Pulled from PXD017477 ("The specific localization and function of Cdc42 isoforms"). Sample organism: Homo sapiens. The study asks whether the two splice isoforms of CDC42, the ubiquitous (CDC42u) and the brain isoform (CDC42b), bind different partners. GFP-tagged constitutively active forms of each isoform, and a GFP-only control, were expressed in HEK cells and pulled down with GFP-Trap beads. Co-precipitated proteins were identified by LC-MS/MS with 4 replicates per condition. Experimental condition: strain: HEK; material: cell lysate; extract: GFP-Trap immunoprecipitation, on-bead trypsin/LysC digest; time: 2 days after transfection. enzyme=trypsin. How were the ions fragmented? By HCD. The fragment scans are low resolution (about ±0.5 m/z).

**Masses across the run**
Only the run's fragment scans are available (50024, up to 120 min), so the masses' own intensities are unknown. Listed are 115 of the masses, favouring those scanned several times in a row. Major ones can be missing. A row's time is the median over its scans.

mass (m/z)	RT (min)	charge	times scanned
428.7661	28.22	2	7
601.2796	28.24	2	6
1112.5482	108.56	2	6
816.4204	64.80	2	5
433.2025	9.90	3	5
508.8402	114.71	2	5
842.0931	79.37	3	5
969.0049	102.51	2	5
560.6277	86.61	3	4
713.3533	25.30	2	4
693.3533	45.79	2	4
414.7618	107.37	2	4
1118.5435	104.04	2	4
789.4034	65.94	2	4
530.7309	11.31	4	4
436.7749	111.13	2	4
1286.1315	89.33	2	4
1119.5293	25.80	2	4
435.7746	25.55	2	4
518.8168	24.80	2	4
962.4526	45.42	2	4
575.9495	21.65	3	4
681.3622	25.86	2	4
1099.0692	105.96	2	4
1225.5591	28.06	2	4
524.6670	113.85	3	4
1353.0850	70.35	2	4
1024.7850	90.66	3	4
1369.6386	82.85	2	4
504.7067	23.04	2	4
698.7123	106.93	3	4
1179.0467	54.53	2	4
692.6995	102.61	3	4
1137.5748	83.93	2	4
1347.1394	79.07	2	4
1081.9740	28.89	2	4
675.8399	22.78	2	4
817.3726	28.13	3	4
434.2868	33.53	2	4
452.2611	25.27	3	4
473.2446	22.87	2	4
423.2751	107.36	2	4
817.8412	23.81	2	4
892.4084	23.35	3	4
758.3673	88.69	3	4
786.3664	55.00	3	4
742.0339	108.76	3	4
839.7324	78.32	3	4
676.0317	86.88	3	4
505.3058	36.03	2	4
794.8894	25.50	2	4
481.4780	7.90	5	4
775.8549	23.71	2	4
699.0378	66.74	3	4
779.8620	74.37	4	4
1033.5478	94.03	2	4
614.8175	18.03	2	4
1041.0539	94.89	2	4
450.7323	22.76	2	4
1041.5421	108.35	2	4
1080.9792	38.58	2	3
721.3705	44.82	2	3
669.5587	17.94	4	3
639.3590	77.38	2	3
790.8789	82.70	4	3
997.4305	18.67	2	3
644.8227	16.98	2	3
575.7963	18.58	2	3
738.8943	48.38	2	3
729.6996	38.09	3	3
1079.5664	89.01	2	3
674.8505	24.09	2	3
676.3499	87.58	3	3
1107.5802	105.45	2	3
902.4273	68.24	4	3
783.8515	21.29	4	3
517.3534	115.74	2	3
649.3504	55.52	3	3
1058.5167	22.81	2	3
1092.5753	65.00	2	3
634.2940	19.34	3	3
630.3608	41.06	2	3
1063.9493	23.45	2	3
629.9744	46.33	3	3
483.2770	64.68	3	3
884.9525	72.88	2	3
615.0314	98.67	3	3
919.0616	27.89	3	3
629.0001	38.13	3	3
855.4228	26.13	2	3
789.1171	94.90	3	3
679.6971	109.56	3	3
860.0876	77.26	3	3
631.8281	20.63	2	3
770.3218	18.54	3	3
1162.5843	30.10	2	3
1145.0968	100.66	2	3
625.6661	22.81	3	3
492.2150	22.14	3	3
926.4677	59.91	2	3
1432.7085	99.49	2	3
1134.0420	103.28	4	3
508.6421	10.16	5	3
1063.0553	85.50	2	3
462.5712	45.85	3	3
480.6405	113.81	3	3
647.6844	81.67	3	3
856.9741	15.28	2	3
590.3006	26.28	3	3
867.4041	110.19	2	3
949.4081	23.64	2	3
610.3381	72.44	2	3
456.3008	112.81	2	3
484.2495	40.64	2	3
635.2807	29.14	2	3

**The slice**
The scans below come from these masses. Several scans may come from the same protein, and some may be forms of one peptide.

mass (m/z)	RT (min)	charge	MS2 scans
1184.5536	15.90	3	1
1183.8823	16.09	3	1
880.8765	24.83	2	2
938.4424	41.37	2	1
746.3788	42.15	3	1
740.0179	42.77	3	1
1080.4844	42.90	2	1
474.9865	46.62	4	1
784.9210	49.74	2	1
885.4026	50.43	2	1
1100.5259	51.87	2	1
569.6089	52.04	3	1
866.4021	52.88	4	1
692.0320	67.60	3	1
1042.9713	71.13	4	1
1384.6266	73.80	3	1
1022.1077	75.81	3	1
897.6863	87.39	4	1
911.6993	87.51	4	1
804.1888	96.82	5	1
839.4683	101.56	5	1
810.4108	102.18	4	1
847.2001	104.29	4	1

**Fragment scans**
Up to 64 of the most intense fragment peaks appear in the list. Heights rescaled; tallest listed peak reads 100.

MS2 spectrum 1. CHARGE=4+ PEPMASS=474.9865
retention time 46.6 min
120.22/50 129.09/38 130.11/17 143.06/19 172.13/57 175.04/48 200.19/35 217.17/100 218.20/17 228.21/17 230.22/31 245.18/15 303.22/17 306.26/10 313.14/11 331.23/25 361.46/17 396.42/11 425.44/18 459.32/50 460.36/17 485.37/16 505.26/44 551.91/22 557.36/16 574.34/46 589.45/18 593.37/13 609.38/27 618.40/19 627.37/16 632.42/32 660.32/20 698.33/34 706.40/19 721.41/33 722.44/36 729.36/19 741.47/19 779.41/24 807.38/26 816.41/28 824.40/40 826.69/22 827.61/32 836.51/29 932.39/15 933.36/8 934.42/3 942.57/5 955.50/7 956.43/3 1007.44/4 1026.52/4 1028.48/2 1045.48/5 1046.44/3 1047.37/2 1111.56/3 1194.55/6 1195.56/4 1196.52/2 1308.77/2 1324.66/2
Putative peptide: MLGNGRLEAMCFDGVKR, fairly confident
Protein: Eukaryotic translation initiation factor 1A, X-chromosomal (EIF1AX, P47813)
Assigned peaks: 120.22 [imm(F)], 175.04 [y1+], 217.17 [a2+], 230.22 [y4++], 245.18 [b2+], 303.22 [y2+], 361.46 [y6++], 459.32 [y4+], 460.36 [y4+ iso1], 551.91 [y15+++], 557.36 [y5-NH3+], 574.34 [y5+], 721.41 [y6+], 741.47 [y13++], 807.38 [y7-NH3+], 824.40 [y7+], 942.57 [b9+], 955.50 [y8+], 956.43 [y8+ iso1], 1026.52 [y9+]

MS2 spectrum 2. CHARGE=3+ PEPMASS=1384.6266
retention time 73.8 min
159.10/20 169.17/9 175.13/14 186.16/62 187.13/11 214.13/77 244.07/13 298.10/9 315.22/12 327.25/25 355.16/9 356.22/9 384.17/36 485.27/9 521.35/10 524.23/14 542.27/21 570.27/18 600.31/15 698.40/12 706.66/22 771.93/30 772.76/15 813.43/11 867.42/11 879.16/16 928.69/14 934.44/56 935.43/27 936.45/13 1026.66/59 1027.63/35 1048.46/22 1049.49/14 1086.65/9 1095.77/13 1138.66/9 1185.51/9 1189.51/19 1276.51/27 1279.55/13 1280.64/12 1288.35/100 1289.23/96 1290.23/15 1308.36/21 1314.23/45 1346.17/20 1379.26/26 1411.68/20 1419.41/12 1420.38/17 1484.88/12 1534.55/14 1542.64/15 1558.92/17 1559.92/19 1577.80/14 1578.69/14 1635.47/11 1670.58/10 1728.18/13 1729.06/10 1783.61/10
Putative peptide: NVLGWQDANSTEFDPTTSHPVVVDMPEHNPGQMGGTMR, confident
Protein: CTP synthase 1 (CTPS1, P17812)
Assigned peaks: 159.10 [imm(W)], 175.13 [y1+], 186.16 [a2+], 214.13 [b2+], 327.25 [b3+], 384.17 [b4+], 521.35 [y5+], 542.27 [a5+], 570.27 [b5+], 698.40 [b6+], 771.93 [y14++], 813.43 [b7+], 867.42 [b8-NH3+], 879.16 [y16++], 928.69 [y17++], 934.44 [y9+], 935.43 [y9+ iso1], 1026.66 [y19++], 1048.46 [y10+], 1049.49 [y10+ iso1], 1138.66 [y21++], 1185.51 [y11+], 1288.35 [y24++], 1411.68 [y13+], 1419.41 [y26++], 1534.55 [y28++], 1542.64 [y14+], 1577.80 [y29++ or b14+], 1670.58 [y31++], 1728.18 [y32++]

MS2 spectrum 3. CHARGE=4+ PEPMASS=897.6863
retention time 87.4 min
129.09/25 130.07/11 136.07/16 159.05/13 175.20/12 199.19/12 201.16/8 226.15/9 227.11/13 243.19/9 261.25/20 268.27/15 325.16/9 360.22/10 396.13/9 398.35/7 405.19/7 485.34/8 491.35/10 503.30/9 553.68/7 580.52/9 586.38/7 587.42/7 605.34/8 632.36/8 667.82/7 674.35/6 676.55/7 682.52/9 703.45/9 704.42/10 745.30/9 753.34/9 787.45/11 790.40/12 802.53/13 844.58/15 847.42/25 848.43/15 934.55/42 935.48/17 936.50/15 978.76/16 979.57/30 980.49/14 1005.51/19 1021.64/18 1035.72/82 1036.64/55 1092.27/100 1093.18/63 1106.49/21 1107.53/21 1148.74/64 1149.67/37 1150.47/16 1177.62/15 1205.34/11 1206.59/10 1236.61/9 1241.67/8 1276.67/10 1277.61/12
Putative peptide: CQFGLAQECLHHAQDYGGLLLLATASGNANMVNK, fairly confident
Protein: Coatomer subunit beta' (COPB2, P35606)
Assigned peaks: 129.09 [y1-H2O+], 136.07 [imm(Y)], 243.19 [y2-H2O+], 261.25 [y2+], 360.22 [y3+], 491.35 [y4+], 503.30 [y10++], 553.68 [y11++], 605.34 [y5+], 676.55 [y6+], 790.40 [y7+], 847.42 [y8+], 848.43 [y8+ iso1], 934.55 [y9+], 935.48 [y9+ iso1], 1005.51 [y10+], 1106.49 [y11+], 1177.62 [y12+], 1241.67 [b23++]

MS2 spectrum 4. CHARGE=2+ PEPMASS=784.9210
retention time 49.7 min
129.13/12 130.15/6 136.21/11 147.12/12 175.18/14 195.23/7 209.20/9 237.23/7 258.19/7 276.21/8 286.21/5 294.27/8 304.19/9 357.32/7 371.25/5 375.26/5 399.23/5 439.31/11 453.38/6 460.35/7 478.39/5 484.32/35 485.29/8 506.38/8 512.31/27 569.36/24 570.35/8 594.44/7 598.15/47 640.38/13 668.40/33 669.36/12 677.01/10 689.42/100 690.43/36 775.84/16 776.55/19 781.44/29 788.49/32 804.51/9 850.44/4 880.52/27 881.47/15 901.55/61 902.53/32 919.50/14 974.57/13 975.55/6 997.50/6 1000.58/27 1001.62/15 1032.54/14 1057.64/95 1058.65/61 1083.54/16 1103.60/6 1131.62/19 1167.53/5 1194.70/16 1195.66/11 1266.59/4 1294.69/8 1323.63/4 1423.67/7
Putative peptide: LCSAHGVLVPGGFGVR, fairly confident
Protein: CTP synthase 1 (CTPS1, P17812)
Assigned peaks: 175.18 [y1+], 276.21 [a3+], 286.21 [b3-H2O+], 304.19 [b3+], 357.32 [b4-H2O+], 375.26 [b4+], 460.35 [y4-H2O+], 478.39 [y4+], 484.32 [a5+], 512.31 [b5+], 569.36 [b6+], 570.35 [b6+ iso1], 598.15 [y12++], 640.38 [a7+], 668.40 [b7+], 669.36 [b7+ iso1], 677.01 [y14++], 689.42 [y7+], 690.43 [y7+ iso1], 775.84 [precursor-H2O++], 781.44 [b8+], 788.49 [y8+], 880.52 [b9+], 881.47 [b9+ iso1], 901.55 [y9+], 902.53 [y9+ iso1], 1000.58 [y10+], 1001.62 [y10+ iso1], 1057.64 [y11+], 1058.65 [y11+ iso1], 1194.70 [y12+], 1195.66 [y12+ iso1]

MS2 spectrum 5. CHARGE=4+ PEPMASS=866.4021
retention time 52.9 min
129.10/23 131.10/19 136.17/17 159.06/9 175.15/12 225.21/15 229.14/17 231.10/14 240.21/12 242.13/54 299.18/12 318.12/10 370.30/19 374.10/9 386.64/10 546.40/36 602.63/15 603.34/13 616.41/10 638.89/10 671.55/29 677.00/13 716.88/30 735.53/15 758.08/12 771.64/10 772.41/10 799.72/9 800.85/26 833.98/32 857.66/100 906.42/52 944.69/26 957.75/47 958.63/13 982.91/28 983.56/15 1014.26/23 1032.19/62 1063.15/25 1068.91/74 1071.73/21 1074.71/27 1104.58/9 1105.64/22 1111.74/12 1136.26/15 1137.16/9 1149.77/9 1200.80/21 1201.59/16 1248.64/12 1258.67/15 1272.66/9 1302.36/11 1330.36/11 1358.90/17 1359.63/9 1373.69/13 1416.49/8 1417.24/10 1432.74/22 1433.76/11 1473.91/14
Putative peptide: IQQFDDGGSDEEDIWEEKHIAFTPESQRR, confident
Protein: Serine/threonine-protein phosphatase 6 regulatory subunit 3 (PPP6R3, Q5H9R7)
Assigned peaks: 159.06 [imm(W)], 175.15 [y1+], 225.21 [b2-NH3+], 242.13 [b2+], 370.30 [b3+], 546.40 [y4+], 638.89 [y15+++], 671.55 [y11++], 735.53 [y12++], 758.08 [y18+++], 906.42 [y23+++], 944.69 [y24+++], 957.75 [y15++], 982.91 [y25+++], 1014.26 [y16++], 1032.19 [y26+++], 1071.73 [y17++], 1074.71 [y27+++ or y9-NH3+], 1136.26 [y18++], 1200.80 [y19++], 1330.36 [y22++], 1358.90 [y23++], 1416.49 [y24++], 1473.91 [y25++]

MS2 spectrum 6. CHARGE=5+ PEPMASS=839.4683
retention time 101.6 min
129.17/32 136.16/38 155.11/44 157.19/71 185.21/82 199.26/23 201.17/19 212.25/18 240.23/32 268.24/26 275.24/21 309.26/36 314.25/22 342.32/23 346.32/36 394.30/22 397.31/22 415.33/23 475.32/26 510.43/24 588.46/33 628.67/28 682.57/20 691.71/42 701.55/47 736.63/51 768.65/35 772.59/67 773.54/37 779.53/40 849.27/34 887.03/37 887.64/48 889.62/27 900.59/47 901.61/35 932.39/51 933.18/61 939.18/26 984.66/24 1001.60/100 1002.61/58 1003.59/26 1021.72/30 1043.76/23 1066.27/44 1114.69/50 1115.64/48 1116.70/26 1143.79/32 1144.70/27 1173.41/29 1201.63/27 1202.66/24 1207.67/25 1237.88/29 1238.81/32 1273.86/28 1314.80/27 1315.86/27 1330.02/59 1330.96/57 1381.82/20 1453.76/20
Putative peptide: LAETLAQIYLGKPSRPPHLLLECNPGPGILTQALLEAGAK, fairly confident
Protein: Dimethyladenosine transferase 2, mitochondrial (TFB2M, Q9H5Q4)
Assigned peaks: 129.17 [y1-H2O+], 136.16 [imm(Y)], 157.19 [a2+], 185.21 [b2+], 201.17 [y2-NH3+], 275.24 [y3+], 314.25 [b3+], 346.32 [y4+], 397.31 [b4-H2O+], 415.33 [b4+], 475.32 [y5+], 510.43 [b5-H2O+], 588.46 [y6+], 691.71 [y14++], 701.55 [y7+], 768.65 [y16++], 772.59 [y8+], 773.54 [y8+ iso1], 849.27 [b23+++], 887.03 [b24+++], 900.59 [y9+], 984.66 [y10-NH3+], 1001.60 [y10+], 1002.61 [y10+ iso1], 1043.76 [b19++], 1114.69 [y11+], 1273.86 [a12+], 1330.02 [b24++], 1381.82 [y14+ or b13-NH3+]

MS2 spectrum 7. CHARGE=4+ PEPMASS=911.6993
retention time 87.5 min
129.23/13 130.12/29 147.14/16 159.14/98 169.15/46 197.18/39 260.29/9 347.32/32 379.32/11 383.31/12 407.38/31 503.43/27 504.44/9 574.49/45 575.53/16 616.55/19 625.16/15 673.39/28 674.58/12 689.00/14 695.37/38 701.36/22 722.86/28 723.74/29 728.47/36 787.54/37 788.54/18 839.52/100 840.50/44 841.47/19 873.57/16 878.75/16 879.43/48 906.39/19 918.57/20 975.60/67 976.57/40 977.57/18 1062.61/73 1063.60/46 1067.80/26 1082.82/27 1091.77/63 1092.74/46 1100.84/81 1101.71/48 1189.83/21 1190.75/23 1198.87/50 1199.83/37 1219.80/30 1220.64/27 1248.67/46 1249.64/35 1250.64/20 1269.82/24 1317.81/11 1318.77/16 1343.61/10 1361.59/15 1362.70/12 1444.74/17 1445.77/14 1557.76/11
Putative peptide: LGVHPLSC[+31.9898]HGWVLGEHGDSSVPVWSGMNVAGVSLK, doubtful
Protein: L-lactate dehydrogenase A chain (LDHA, P00338), if the peptide is right
Assigned peaks: 129.23 [y1-H2O+], 130.12 [y1-NH3+], 147.14 [y1+], 159.14 [imm(W)], 260.29 [y2+], 347.32 [y3+], 379.32 [a4+], 407.38 [b4+], 503.43 [y5+], 574.49 [y6+], 575.53 [y6+ iso1], 625.16 [y12++], 673.39 [y7+], 674.58 [y7+ iso1], 701.36 [b20+++], 787.54 [y8+], 788.54 [y8+ iso1], 839.52 [b8+], 840.50 [b8+ iso1], 906.39 [b17++], 918.57 [y9+], 975.60 [y10+], 1062.61 [y11+], 1063.60 [y11+ iso1], 1091.77 [b21-H2O++], 1100.84 [b21++], 1189.83 [b23-H2O++], 1198.87 [b23++], 1219.80 [b11+], 1220.64 [b11+ iso1], 1248.67 [y12+], 1249.64 [y12+ iso1], 1318.77 [b12+], 1444.74 [y14+], 1445.77 [y14+ iso1]

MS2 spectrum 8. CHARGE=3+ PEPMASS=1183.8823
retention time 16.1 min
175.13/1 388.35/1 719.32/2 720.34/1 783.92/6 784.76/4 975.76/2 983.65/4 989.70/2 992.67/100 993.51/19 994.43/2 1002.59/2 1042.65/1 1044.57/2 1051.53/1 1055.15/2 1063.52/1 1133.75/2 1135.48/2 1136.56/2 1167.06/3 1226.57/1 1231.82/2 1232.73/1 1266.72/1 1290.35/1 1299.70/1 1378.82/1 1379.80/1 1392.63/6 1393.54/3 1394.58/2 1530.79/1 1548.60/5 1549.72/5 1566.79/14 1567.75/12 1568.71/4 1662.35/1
Putative peptide: LQTICMSGTGMRSVTGTPYWM[+15.9949]S[-18.0106]PEVISGEGYGR, doubtful; LQTICMSGTGMRSVTGTPYWM[+15.9949]SPEVIS[-18.0106]GEGYGR, doubtful; LQTICMSGTGMRSVTGTPYWM[+15.9949]SPE[-18.0106]VISGEGYGR, doubtful; LQTICMSGTGMRSVTGTPYWM[+15.9949]SPEVISGE[-18.0106]GYGR, doubtful
Protein: Mitogen-activated protein kinase kinase kinase 3 (MAP3K3, Q99759), if the peptide is right
Assigned peaks, taking the likeliest candidate: 983.65 [y18-H2O++], 992.67 [y18++], 1566.79 [b15+], 1567.75 [b15+ iso1]

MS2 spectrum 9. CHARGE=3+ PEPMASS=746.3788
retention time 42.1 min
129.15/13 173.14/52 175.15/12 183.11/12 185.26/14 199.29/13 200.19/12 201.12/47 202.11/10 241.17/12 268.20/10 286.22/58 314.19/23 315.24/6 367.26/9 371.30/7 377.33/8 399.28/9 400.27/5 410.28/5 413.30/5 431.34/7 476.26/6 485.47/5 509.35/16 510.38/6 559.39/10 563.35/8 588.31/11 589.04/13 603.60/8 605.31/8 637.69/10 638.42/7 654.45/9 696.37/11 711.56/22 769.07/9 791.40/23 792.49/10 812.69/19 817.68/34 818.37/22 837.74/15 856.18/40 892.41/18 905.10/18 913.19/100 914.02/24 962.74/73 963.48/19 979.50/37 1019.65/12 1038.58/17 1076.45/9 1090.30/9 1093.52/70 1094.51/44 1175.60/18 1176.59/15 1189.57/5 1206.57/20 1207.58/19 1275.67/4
Putative peptide: EAIVNSCVFVHQTLHQANAR, fairly confident
Protein: Cytoplasmic dynein 1 heavy chain 1 (DYNC1H1, Q14204)
Assigned peaks: 173.14 [a2+], 175.15 [y1+], 183.11 [b2-H2O+], 201.12 [b2+], 286.22 [a3+], 314.19 [b3+], 413.30 [b4+], 431.34 [y4+], 509.35 [b5-H2O+], 510.38 [b5-H2O+ iso1], 559.39 [y5+], 588.31 [y10++], 637.69 [y11++], 696.37 [y6+], 711.56 [y12++], 791.40 [y7-H2O+], 792.49 [y7-H2O+ iso1], 812.69 [y14++], 856.18 [y15++], 892.41 [y8-H2O+], 913.19 [y16++], 962.74 [y17++], 963.48 [b9+], 1038.58 [y9+], 1175.60 [y10+], 1176.59 [y10+ iso1]

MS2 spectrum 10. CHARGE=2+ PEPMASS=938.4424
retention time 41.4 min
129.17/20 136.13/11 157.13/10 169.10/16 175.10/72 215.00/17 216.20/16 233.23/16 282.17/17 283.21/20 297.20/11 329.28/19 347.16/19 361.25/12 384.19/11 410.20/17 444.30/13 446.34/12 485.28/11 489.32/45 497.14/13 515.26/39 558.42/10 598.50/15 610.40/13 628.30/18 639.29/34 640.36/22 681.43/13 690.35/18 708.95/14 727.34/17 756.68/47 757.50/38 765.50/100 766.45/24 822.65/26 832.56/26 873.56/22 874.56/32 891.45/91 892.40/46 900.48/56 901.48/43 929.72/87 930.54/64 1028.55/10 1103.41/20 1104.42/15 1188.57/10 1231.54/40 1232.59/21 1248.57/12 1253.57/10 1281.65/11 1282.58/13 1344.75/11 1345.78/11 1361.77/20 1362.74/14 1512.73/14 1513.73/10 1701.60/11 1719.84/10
Putative peptide: MTNPAIQNDFSYYRR, confident
Protein: CYFIP-related Rac1 interactor B (CYRIB, Q9NUQ9)
Assigned peaks: 136.13 [imm(Y)], 157.13 [y1-H2O+], 175.10 [y1+], 215.00 [b2-H2O+], 233.23 [b2+], 329.28 [b3-H2O+], 347.16 [b3+], 444.30 [b4+], 497.14 [b5-H2O+], 515.26 [b5+], 610.40 [b6-H2O+], 628.30 [b6+], 639.29 [y4-H2O+], 681.43 [y10++], 727.34 [y5-NH3+], 765.50 [y12++], 822.65 [y13++], 891.45 [y6+], 892.40 [y6+ iso1], 929.72 [precursor-H2O++], 1103.41 [y8-NH3+], 1104.42 [y8-NH3+ iso1], 1231.54 [y9-NH3+], 1232.59 [y9-NH3+ iso1], 1248.57 [y9+], 1344.75 [y10-NH3+], 1345.78 [y10-NH3+ iso1], 1361.77 [y10+], 1362.74 [y10+ iso1], 1512.73 [y12-NH3+], 1513.73 [y12-NH3+ iso1]

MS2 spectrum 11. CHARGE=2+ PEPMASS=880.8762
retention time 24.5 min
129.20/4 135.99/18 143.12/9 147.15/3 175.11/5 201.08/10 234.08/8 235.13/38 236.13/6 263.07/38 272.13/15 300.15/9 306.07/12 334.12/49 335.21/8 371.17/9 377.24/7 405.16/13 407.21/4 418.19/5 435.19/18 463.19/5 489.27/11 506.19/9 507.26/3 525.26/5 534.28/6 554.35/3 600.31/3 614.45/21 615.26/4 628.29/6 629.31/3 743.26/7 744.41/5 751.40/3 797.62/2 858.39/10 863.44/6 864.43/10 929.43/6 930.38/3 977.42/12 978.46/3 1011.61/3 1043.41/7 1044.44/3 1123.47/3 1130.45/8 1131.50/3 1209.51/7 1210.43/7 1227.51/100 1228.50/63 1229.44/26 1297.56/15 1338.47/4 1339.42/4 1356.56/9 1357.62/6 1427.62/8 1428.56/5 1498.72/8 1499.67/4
Putative peptide: VYAAEPSNADDCYQSK, fairly confident
Protein: Serine racemase (SRR, Q9GZT4)
Assigned peaks: 135.99 [imm(Y)], 147.15 [y1+], 234.08 [y2+], 235.13 [a2+], 263.07 [b2+], 306.07 [a3+], 334.12 [b3+], 377.24 [a4+], 405.16 [b4+], 506.19 [a5+], 525.26 [y4+], 534.28 [b5+], 614.45 [y11++], 628.29 [y5+], 629.31 [y5+ iso1], 743.26 [y6+], 858.39 [y7+], 929.43 [y8+], 930.38 [y8+ iso1], 1043.41 [y9+], 1044.44 [y9+ iso1], 1130.45 [y10+], 1131.50 [y10+ iso1], 1209.51 [y11-H2O+], 1227.51 [y11+], 1228.50 [y11+ iso1], 1338.47 [y12-H2O+], 1356.56 [y12+], 1357.62 [y12+ iso1], 1427.62 [y13+], 1428.56 [y13+ iso1], 1498.72 [y14+]

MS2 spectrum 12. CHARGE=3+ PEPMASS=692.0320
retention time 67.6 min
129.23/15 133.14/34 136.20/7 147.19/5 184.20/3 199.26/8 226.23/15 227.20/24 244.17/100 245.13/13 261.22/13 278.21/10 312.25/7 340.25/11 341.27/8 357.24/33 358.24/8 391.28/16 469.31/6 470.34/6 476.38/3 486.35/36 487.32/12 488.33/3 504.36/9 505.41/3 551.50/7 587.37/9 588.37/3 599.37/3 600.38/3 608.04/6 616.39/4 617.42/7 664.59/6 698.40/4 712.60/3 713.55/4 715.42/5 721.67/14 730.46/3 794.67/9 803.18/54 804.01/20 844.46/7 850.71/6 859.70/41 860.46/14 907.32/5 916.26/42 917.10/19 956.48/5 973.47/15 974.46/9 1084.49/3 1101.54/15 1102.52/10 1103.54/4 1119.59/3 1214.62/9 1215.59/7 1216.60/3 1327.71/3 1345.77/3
Putative peptide: DQLIYNLLKEEQTPQNK, confident
Protein: L-lactate dehydrogenase A chain (LDHA, P00338)
Assigned peaks: 129.23 [y1-H2O+], 136.20 [imm(Y)], 147.19 [y1+], 226.23 [b2-H2O+], 227.20 [b2-NH3+], 244.17 [b2+], 261.22 [y2+], 340.25 [b3-NH3+], 357.24 [b3+], 358.24 [b3+ iso1], 469.31 [y4-NH3+], 486.35 [y4+], 587.37 [y5+], 588.37 [y5+ iso1], 608.04 [y10++], 664.59 [y11++], 698.40 [y6-NH3+], 715.42 [y6+], 721.67 [y12++], 730.46 [b6-NH3+], 803.18 [y13++], 844.46 [y7+], 859.70 [y14++], 916.26 [y15++], 973.47 [y8+ or b8+], 1101.54 [y9+ or b9+], 1214.62 [y10+], 1215.59 [y10+ iso1], 1327.71 [y11+]

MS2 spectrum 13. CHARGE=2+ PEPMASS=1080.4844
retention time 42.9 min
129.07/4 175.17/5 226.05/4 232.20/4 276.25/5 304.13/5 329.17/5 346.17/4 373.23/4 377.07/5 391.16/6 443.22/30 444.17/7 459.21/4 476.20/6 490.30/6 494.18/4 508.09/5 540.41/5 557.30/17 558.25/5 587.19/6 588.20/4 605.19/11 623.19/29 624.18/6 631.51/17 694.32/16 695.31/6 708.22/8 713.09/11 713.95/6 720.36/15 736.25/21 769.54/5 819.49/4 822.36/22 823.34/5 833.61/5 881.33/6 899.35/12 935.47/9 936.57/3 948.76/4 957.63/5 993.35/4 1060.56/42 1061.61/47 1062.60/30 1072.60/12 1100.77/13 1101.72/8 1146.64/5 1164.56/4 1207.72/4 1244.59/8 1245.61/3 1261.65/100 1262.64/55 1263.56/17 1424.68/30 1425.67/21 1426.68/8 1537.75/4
Putative peptide: DMGSCEIYPQTIQHNPNGR, fairly confident
Protein: Coatomer subunit beta' (COPB2, P35606)
Assigned peaks: 175.17 [y1+], 232.20 [y2+], 304.13 [b3+], 329.17 [y3-NH3+], 346.17 [y3+], 373.23 [b4-H2O+], 391.16 [b4+], 443.22 [y4+], 444.17 [y4+ iso1], 476.20 [b5-H2O+], 494.18 [b5+], 557.30 [y5+], 558.25 [y5+ iso1], 605.19 [b6-H2O+], 623.19 [b6+], 624.18 [b6+ iso1], 631.51 [y11++], 694.32 [y6+], 695.31 [y6+ iso1], 708.22 [a7+], 713.09 [y12++], 736.25 [b7+], 769.54 [y13++], 822.36 [y7+], 823.34 [y7+ iso1], 881.33 [b8-H2O+], 899.35 [b8+], 935.47 [y8+], 936.57 [y8+ iso1], 957.63 [y17++], 1146.64 [y10-H2O+], 1164.56 [y10+], 1244.59 [y11-NH3+], 1245.61 [y11-NH3+ iso1], 1261.65 [y11+], 1262.64 [y11+ iso1], 1424.68 [y12+], 1425.67 [y12+ iso1], 1537.75 [y13+]

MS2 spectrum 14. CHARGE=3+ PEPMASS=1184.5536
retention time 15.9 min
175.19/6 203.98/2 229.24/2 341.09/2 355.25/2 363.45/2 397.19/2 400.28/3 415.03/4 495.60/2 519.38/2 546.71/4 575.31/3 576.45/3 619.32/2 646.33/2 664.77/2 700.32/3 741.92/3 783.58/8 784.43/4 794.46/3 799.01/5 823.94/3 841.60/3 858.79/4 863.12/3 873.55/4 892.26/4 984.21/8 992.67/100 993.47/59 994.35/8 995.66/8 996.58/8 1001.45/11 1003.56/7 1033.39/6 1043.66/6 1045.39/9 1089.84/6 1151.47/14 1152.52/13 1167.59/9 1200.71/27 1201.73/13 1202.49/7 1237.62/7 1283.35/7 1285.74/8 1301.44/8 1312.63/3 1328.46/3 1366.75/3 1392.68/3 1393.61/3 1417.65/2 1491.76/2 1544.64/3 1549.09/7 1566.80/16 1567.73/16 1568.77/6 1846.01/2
Putative peptide: LQTICMSGTGMRSVTGTPYWMSPEVISGEGYGR, fairly confident
Protein: Mitogen-activated protein kinase kinase kinase 3 (MAP3K3, Q99759)
Assigned peaks: 175.19 [y1+], 363.45 [y7++], 863.12 [b17++], 984.21 [b19-H2O++], 992.67 [b10+ or b19++], 1151.47 [b21++], 1366.75 [b13+], 1566.80 [b15+]

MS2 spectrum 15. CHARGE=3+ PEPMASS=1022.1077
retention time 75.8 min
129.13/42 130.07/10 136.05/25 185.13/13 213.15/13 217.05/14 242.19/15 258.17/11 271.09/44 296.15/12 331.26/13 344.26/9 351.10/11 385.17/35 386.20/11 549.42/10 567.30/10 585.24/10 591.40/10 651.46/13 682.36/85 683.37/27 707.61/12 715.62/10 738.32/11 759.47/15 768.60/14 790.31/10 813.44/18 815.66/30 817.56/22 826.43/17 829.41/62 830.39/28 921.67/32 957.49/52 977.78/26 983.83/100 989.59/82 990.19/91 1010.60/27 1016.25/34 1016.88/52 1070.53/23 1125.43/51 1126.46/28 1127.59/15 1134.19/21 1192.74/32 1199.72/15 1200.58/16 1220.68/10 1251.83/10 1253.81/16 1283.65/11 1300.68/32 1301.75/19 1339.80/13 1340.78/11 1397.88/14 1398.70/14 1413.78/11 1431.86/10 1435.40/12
Putative peptide: DTYSDRSGSSS(ph)PDSEITELKFPSINHD, tentative; DTYSDRS(ph)GSSSPDSEITELKFPSINHD, doubtful; DTYSDRSGS(ph)SSPDSEITELKFPSINHD, doubtful; DTYSDRSGSS(ph)SPDSEITELKFPSINHD, doubtful
Protein: CTP synthase 1 (CTPS1, P17812)
Assigned peaks, taking the likeliest candidate: 136.05 [imm(Y)], 217.05 [b2+], 271.09 [y2+], 385.17 [y3+], 386.20 [y3+ iso1], 567.30 [y5-H2O+], 585.24 [y5+], 682.36 [y6+], 683.37 [y6+ iso1], 707.61 [y12++], 738.32 [b6+], 815.66 [y14++], 817.56 [b15-H2O++], 826.43 [b15++], 829.41 [y7+], 830.39 [y7+ iso1], 921.67 [y16++], 957.49 [y8+], 983.83 [y26+++], 989.59 [precursor-H3PO4+++], 1016.25 [precursor-H2O+++], 1070.53 [y9+], 1125.43 [b11-H3PO4+], 1126.46 [b11-H3PO4+ iso1], 1199.72 [y10+], 1283.65 [y11-NH3+], 1300.68 [y11+], 1301.75 [y11+ iso1], 1397.88 [b25++], 1413.78 [y12+], 1435.40 [b13+]

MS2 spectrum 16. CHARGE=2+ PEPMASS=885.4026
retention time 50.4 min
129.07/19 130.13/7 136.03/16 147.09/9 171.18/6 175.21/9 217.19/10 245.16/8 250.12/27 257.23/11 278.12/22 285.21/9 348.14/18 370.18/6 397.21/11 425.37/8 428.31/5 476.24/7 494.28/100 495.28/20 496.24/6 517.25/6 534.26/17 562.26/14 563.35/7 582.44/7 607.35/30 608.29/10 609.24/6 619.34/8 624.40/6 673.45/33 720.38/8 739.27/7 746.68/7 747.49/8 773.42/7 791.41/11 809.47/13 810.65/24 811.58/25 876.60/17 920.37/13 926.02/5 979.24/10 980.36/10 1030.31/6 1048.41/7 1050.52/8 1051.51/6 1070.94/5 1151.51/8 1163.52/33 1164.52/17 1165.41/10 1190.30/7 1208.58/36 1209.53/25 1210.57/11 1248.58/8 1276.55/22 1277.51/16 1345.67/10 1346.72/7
Putative peptide: YNFHGTAEQDLPFCK, fairly confident
Protein: Tyrosine-protein kinase CSK (CSK, P41240)
Assigned peaks: 129.07 [y1-H2O+], 147.09 [y1+], 250.12 [y2+ or a2+], 278.12 [b2+], 397.21 [y3+ or a3+], 476.24 [y4-H2O+], 494.28 [y4+], 495.28 [y4+ iso1], 534.26 [a4+], 562.26 [b4+], 563.35 [b4+ iso1], 582.44 [b10++], 607.35 [y5+], 608.29 [y5+ iso1], 619.34 [b5+], 673.45 [y12++], 720.38 [b6+], 773.42 [b7-H2O+], 791.41 [b7+], 876.60 [precursor-H2O++], 920.37 [b8+], 1030.31 [b9-H2O+], 1048.41 [b9+], 1050.52 [y9+], 1051.51 [y9+ iso1], 1151.51 [y10+], 1163.52 [b10+], 1164.52 [b10+ iso1], 1208.58 [y11+], 1209.53 [y11+ iso1], 1248.58 [a11+], 1276.55 [b11+], 1277.51 [b11+ iso1], 1345.67 [y12+], 1346.72 [y12+ iso1]

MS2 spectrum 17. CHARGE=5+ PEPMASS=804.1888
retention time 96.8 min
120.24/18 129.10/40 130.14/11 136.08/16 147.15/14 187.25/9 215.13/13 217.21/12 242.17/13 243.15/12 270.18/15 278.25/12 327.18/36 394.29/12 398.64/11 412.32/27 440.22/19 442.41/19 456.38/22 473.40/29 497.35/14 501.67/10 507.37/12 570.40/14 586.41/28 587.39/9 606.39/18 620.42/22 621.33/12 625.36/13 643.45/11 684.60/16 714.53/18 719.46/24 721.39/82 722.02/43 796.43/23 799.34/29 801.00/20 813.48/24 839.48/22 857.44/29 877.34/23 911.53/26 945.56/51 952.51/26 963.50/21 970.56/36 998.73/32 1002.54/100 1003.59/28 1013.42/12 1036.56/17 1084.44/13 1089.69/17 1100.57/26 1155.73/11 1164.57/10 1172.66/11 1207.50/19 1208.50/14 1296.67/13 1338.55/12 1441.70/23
Putative peptide: FDLHSSSHIDTLLEREDVTLKELMDEEDVLQECK, fairly confident
Protein: Serine/threonine-protein phosphatase 6 regulatory subunit 3 (PPP6R3, Q5H9R7)
Assigned peaks: 120.24 [imm(F)], 129.10 [y1-H2O+], 147.15 [y1+], 456.38 [b8++], 507.37 [y4+], 570.40 [b10++], 620.42 [y5+], 719.46 [y6+], 801.00 [precursor-H2O^5], 813.48 [b21+++], 911.53 [b8+], 945.56 [y8-H2O+], 963.50 [y8+], 998.73 [b17++ or y25+++], 1002.54 [y17-H2O++], 1036.56 [y26+++], 1089.69 [b19-H2O++], 1100.57 [b28+++], 1207.50 [y10+], 1208.50 [y10+ iso1], 1338.55 [y11+]

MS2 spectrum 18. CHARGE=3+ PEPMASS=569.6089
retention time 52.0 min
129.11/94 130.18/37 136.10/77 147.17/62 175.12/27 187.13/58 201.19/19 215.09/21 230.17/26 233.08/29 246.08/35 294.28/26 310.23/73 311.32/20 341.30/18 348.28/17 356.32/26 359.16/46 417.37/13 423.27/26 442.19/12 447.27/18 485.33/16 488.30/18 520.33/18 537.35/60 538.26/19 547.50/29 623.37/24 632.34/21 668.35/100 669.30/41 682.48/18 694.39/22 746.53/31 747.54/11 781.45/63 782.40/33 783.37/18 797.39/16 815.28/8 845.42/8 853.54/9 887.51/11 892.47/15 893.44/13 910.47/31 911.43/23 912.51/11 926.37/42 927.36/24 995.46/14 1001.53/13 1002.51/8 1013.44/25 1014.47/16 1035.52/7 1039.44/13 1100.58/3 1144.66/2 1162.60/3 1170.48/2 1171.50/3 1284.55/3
Putative peptide: TKEYTACELMNIYK, fairly confident
Protein: Phenylalanine--tRNA ligase beta subunit (FARSB, Q9NSD9)
Assigned peaks: 129.11 [y1-H2O+], 136.10 [imm(Y)], 147.17 [y1+], 230.17 [b2+], 310.23 [y2+], 359.16 [b3+], 423.27 [y3+], 520.33 [b9++ or y4-NH3+], 537.35 [y4+], 538.26 [y4+ iso1], 623.37 [b5+], 668.35 [y5+], 669.30 [y5+ iso1], 694.39 [b6+], 781.45 [y6+], 782.40 [y6+ iso1], 797.39 [b7+], 892.47 [y7-H2O+], 910.47 [y7+], 911.43 [y7+ iso1], 926.37 [b8+], 927.36 [b8+ iso1], 995.46 [y8-H2O+], 1013.44 [y8+], 1014.47 [y8+ iso1], 1039.44 [b9+], 1170.48 [b10+], 1284.55 [b11+]

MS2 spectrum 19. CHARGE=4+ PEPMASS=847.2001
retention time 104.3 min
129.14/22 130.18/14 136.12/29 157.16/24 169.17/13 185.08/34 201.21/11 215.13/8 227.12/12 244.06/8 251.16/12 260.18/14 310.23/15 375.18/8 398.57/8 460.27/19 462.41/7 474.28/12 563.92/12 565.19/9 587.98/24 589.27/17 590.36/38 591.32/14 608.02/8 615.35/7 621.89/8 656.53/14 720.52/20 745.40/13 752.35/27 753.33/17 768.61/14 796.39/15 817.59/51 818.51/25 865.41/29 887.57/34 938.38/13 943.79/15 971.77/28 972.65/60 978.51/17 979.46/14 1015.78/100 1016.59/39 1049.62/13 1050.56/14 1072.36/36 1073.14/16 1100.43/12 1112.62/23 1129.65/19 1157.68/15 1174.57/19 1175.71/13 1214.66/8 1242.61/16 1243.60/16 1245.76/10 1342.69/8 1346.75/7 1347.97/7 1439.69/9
Putative peptide: AKEALELTDTGLLSGSEERVQVALEELQDLK at M+1, fairly confident
Protein: Cytoplasmic dynein 1 heavy chain 1 (DYNC1H1, Q14204)
Assigned peaks: 129.14 [y1-H2O+], 260.18 [y2+], 375.18 [y3+], 621.89 [b12++], 745.40 [y6+], 943.79 [y16++], 1015.78 [y18++], 1050.56 [b20++], 1072.36 [y19++], 1112.62 [b11-NH3+], 1129.65 [b11+], 1157.68 [y10+], 1214.66 [a12+], 1242.61 [b12+]

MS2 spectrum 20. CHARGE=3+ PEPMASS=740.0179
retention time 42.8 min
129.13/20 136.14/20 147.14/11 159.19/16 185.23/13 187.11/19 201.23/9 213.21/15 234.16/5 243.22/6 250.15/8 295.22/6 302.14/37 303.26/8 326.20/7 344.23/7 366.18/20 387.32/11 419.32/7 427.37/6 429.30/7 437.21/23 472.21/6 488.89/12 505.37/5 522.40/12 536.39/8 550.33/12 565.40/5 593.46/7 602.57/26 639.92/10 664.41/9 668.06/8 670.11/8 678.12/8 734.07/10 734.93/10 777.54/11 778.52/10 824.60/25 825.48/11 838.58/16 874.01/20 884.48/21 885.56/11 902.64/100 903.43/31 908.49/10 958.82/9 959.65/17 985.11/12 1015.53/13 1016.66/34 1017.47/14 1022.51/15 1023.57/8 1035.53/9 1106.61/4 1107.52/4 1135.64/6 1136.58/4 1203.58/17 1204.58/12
Putative peptide: DADIGVAEAERDAGIREAECK, fairly confident
Protein: Flotillin-2 (FLOT2, Q14254)
Assigned peaks: 129.13 [y1-H2O+], 147.14 [y1+], 159.19 [a2+], 187.11 [b2+], 250.15 [y2+], 302.14 [b3+], 472.21 [b5+], 488.89 [y9++], 639.92 [y18+++], 678.12 [y19+++], 824.60 [y15++], 874.01 [y16++], 902.64 [y17++], 958.82 [y18++], 985.11 [b19++], 1016.66 [y19++]

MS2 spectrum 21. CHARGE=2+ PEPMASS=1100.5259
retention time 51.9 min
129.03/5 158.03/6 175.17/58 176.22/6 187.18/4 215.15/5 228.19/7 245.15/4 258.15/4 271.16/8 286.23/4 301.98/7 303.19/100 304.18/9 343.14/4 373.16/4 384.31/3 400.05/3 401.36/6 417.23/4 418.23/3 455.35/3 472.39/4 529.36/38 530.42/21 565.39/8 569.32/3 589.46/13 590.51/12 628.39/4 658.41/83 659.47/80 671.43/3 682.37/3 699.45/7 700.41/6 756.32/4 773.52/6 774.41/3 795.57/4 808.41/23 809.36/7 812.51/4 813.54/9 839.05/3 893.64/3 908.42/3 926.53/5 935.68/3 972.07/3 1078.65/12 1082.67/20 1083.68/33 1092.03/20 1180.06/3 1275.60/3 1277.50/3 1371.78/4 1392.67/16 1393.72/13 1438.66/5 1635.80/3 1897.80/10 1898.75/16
Putative peptide: TLMAQSIYGGRVDNEFDQR, confident
Protein: Cytoplasmic dynein 1 heavy chain 1 (DYNC1H1, Q14204)
Assigned peaks: 158.03 [y1-NH3+], 175.17 [y1+], 187.18 [a2+], 215.15 [b2+], 286.23 [y2-NH3+], 303.19 [y2+], 417.23 [b4+], 418.23 [y3+], 565.39 [y4+], 808.41 [y6+], 809.36 [y6+ iso1], 908.42 [b8+], 1275.60 [y11-NH3+], 1392.67 [b13+], 1393.72 [b13+ iso1], 1438.66 [y12-NH3+], 1635.80 [b15+], 1897.80 [b17+]

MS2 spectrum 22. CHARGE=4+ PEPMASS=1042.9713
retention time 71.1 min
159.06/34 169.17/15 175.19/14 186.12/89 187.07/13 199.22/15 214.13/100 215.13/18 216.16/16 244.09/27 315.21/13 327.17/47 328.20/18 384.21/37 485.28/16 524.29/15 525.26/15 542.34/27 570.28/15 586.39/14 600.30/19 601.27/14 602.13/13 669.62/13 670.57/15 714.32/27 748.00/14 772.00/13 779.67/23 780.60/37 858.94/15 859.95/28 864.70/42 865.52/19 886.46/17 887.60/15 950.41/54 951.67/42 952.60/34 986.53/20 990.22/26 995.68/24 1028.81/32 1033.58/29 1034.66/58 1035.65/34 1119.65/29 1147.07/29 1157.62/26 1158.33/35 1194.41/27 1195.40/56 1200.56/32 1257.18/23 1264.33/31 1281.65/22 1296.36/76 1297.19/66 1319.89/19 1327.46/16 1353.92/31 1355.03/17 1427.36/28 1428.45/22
Putative peptide: NVLGWQDANSTEFDPTTSHPVVVDMPEHNPGQMGGTM(ox)R at M+1, tentative; NVLGWQDANSTEFDPTTSHPVVVDMPEHN(deam)PGQMGGTM(ox)R, doubtful; NVLGWQDAN(deam)STEFDPTTSHPVVVDMPEHNPGQMGGTM(ox)R, doubtful
Protein: CTP synthase 1 (CTPS1, P17812), if the peptide is right
Assigned peaks, taking the likeliest candidate: 159.06 [imm(W)], 175.19 [y1+], 186.12 [a2+], 214.13 [b2+], 327.17 [b3+], 384.21 [b4+], 570.28 [b5+], 714.32 [y13++], 864.70 [y24+++], 950.41 [y9+], 1028.81 [y28+++], 1034.66 [y19++], 1157.62 [y32+++], 1200.56 [y33+++], 1296.36 [y24++], 1353.92 [y25++], 1427.36 [y26++]

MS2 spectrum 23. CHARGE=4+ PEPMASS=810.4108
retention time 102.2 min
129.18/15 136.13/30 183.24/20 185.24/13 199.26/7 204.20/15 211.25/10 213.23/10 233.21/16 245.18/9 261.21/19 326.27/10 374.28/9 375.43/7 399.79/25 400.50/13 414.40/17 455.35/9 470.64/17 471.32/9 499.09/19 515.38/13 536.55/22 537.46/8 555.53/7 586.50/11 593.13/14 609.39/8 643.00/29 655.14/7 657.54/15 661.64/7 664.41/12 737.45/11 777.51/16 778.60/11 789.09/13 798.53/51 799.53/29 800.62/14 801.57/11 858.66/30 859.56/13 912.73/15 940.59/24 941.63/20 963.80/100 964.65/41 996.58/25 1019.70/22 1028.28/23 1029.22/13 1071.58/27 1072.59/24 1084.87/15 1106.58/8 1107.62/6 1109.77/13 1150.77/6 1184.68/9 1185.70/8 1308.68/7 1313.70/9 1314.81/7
Putative peptide: KHGLEVIYMIEPIDEYCVQQLKEFEGK, fairly confident
Protein: Heat shock protein HSP 90-alpha (HSP90AA1, P07900)
Assigned peaks: 129.18 [y1-H2O+], 136.13 [imm(Y)], 204.20 [y2+], 536.55 [b9++], 593.13 [b10++], 609.39 [y5+], 643.00 [y16+++], 655.14 [y11++], 657.54 [b11++], 664.41 [b6+], 737.45 [y6+], 777.51 [b7+], 858.66 [y14++], 940.59 [b8+], 963.80 [y16++], 1028.28 [y17++], 1071.58 [b9+], 1084.87 [y18++], 1106.58 [y9+], 1107.62 [y9+ iso1], 1184.68 [b10+], 1185.70 [b10+ iso1], 1308.68 [y11+], 1313.70 [b11+], 1314.81 [b11+ iso1]

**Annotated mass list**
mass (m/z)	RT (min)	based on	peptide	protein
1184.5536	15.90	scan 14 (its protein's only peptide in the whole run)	LQTICMSGTGMRSVTGTPYWMSPEVISGEGYGR	MAP3K3 (rests on one peptide)
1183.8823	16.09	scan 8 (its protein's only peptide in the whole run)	LQTICMSGTGMRSVTGTPYWM[+15.9949]S[-18.0106]PEVISGEGYGR (only a guess)	MAP3K3, if the peptide is right (rests on one peptide)
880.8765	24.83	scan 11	VYAAEPSNADDCYQSK	SRR
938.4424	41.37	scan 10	MTNPAIQNDFSYYRR	CYRIB
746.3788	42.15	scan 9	EAIVNSCVFVHQTLHQANAR	DYNC1H1
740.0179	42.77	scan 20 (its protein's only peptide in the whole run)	DADIGVAEAERDAGIREAECK	FLOT2 (rests on one peptide)
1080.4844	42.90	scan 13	DMGSCEIYPQTIQHNPNGR	COPB2
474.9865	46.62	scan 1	MLGNGRLEAMCFDGVKR	EIF1AX
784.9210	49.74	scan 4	LCSAHGVLVPGGFGVR	CTPS1
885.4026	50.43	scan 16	YNFHGTAEQDLPFCK	CSK
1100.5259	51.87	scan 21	TLMAQSIYGGRVDNEFDQR	DYNC1H1
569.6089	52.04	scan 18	TKEYTACELMNIYK	FARSB
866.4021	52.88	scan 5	IQQFDDGGSDEEDIWEEKHIAFTPESQRR	PPP6R3
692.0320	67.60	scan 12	DQLIYNLLKEEQTPQNK	LDHA
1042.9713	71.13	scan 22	NVLGWQDANSTEFDPTTSHPVVVDMPEHNPGQMGGTM(ox)R at M+1 (uncertain)	CTPS1, if the peptide is right
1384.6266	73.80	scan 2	NVLGWQDANSTEFDPTTSHPVVVDMPEHNPGQMGGTMR	CTPS1
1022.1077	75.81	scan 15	DTYSDRSGSSS(ph)PDSEITELKFPSINHD (site uncertain)	CTPS1
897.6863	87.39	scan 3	CQFGLAQECLHHAQDYGGLLLLATASGNANMVNK	COPB2
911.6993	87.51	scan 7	LGVHPLSC[+31.9898]HGWVLGEHGDSSVPVWSGMNVAGVSLK (only a guess)	LDHA, if the peptide is right
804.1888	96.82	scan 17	FDLHSSSHIDTLLEREDVTLKELMDEEDVLQECK	PPP6R3
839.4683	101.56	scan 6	LAETLAQIYLGKPSRPPHLLLECNPGPGILTQALLEAGAK	TFB2M
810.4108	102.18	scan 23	KHGLEVIYMIEPIDEYCVQQLKEFEGK	HSP90AA1
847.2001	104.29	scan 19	AKEALELTDTGLLSGSEERVQVALEELQDLK at M+1	DYNC1H1

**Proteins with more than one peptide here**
- Scans 2, 4 and 15: 3 peptides of CTP synthase 1 (CTPS1, P17812). These scans cover residues 361-376, 412-449 and 565-591 of its 591 residues. Scan 22 may belong here too.
- Scans 3 and 13: 2 peptides of Coatomer subunit beta' (COPB2, P35606). These scans cover residues 347-365 and 681-714 of its 906 residues.
- Scans 5 and 17: 2 peptides of Serine/threonine-protein phosphatase 6 regulatory subunit 3 (PPP6R3, Q5H9R7). These scans cover residues 5-38 and 609-637 of its 873 residues.
- Scans 9, 19 and 21: 3 peptides of Cytoplasmic dynein 1 heavy chain 1 (DYNC1H1, Q14204). These scans cover residues 1300-1330, 3141-3160 and 4245-4263 of its 4646 residues.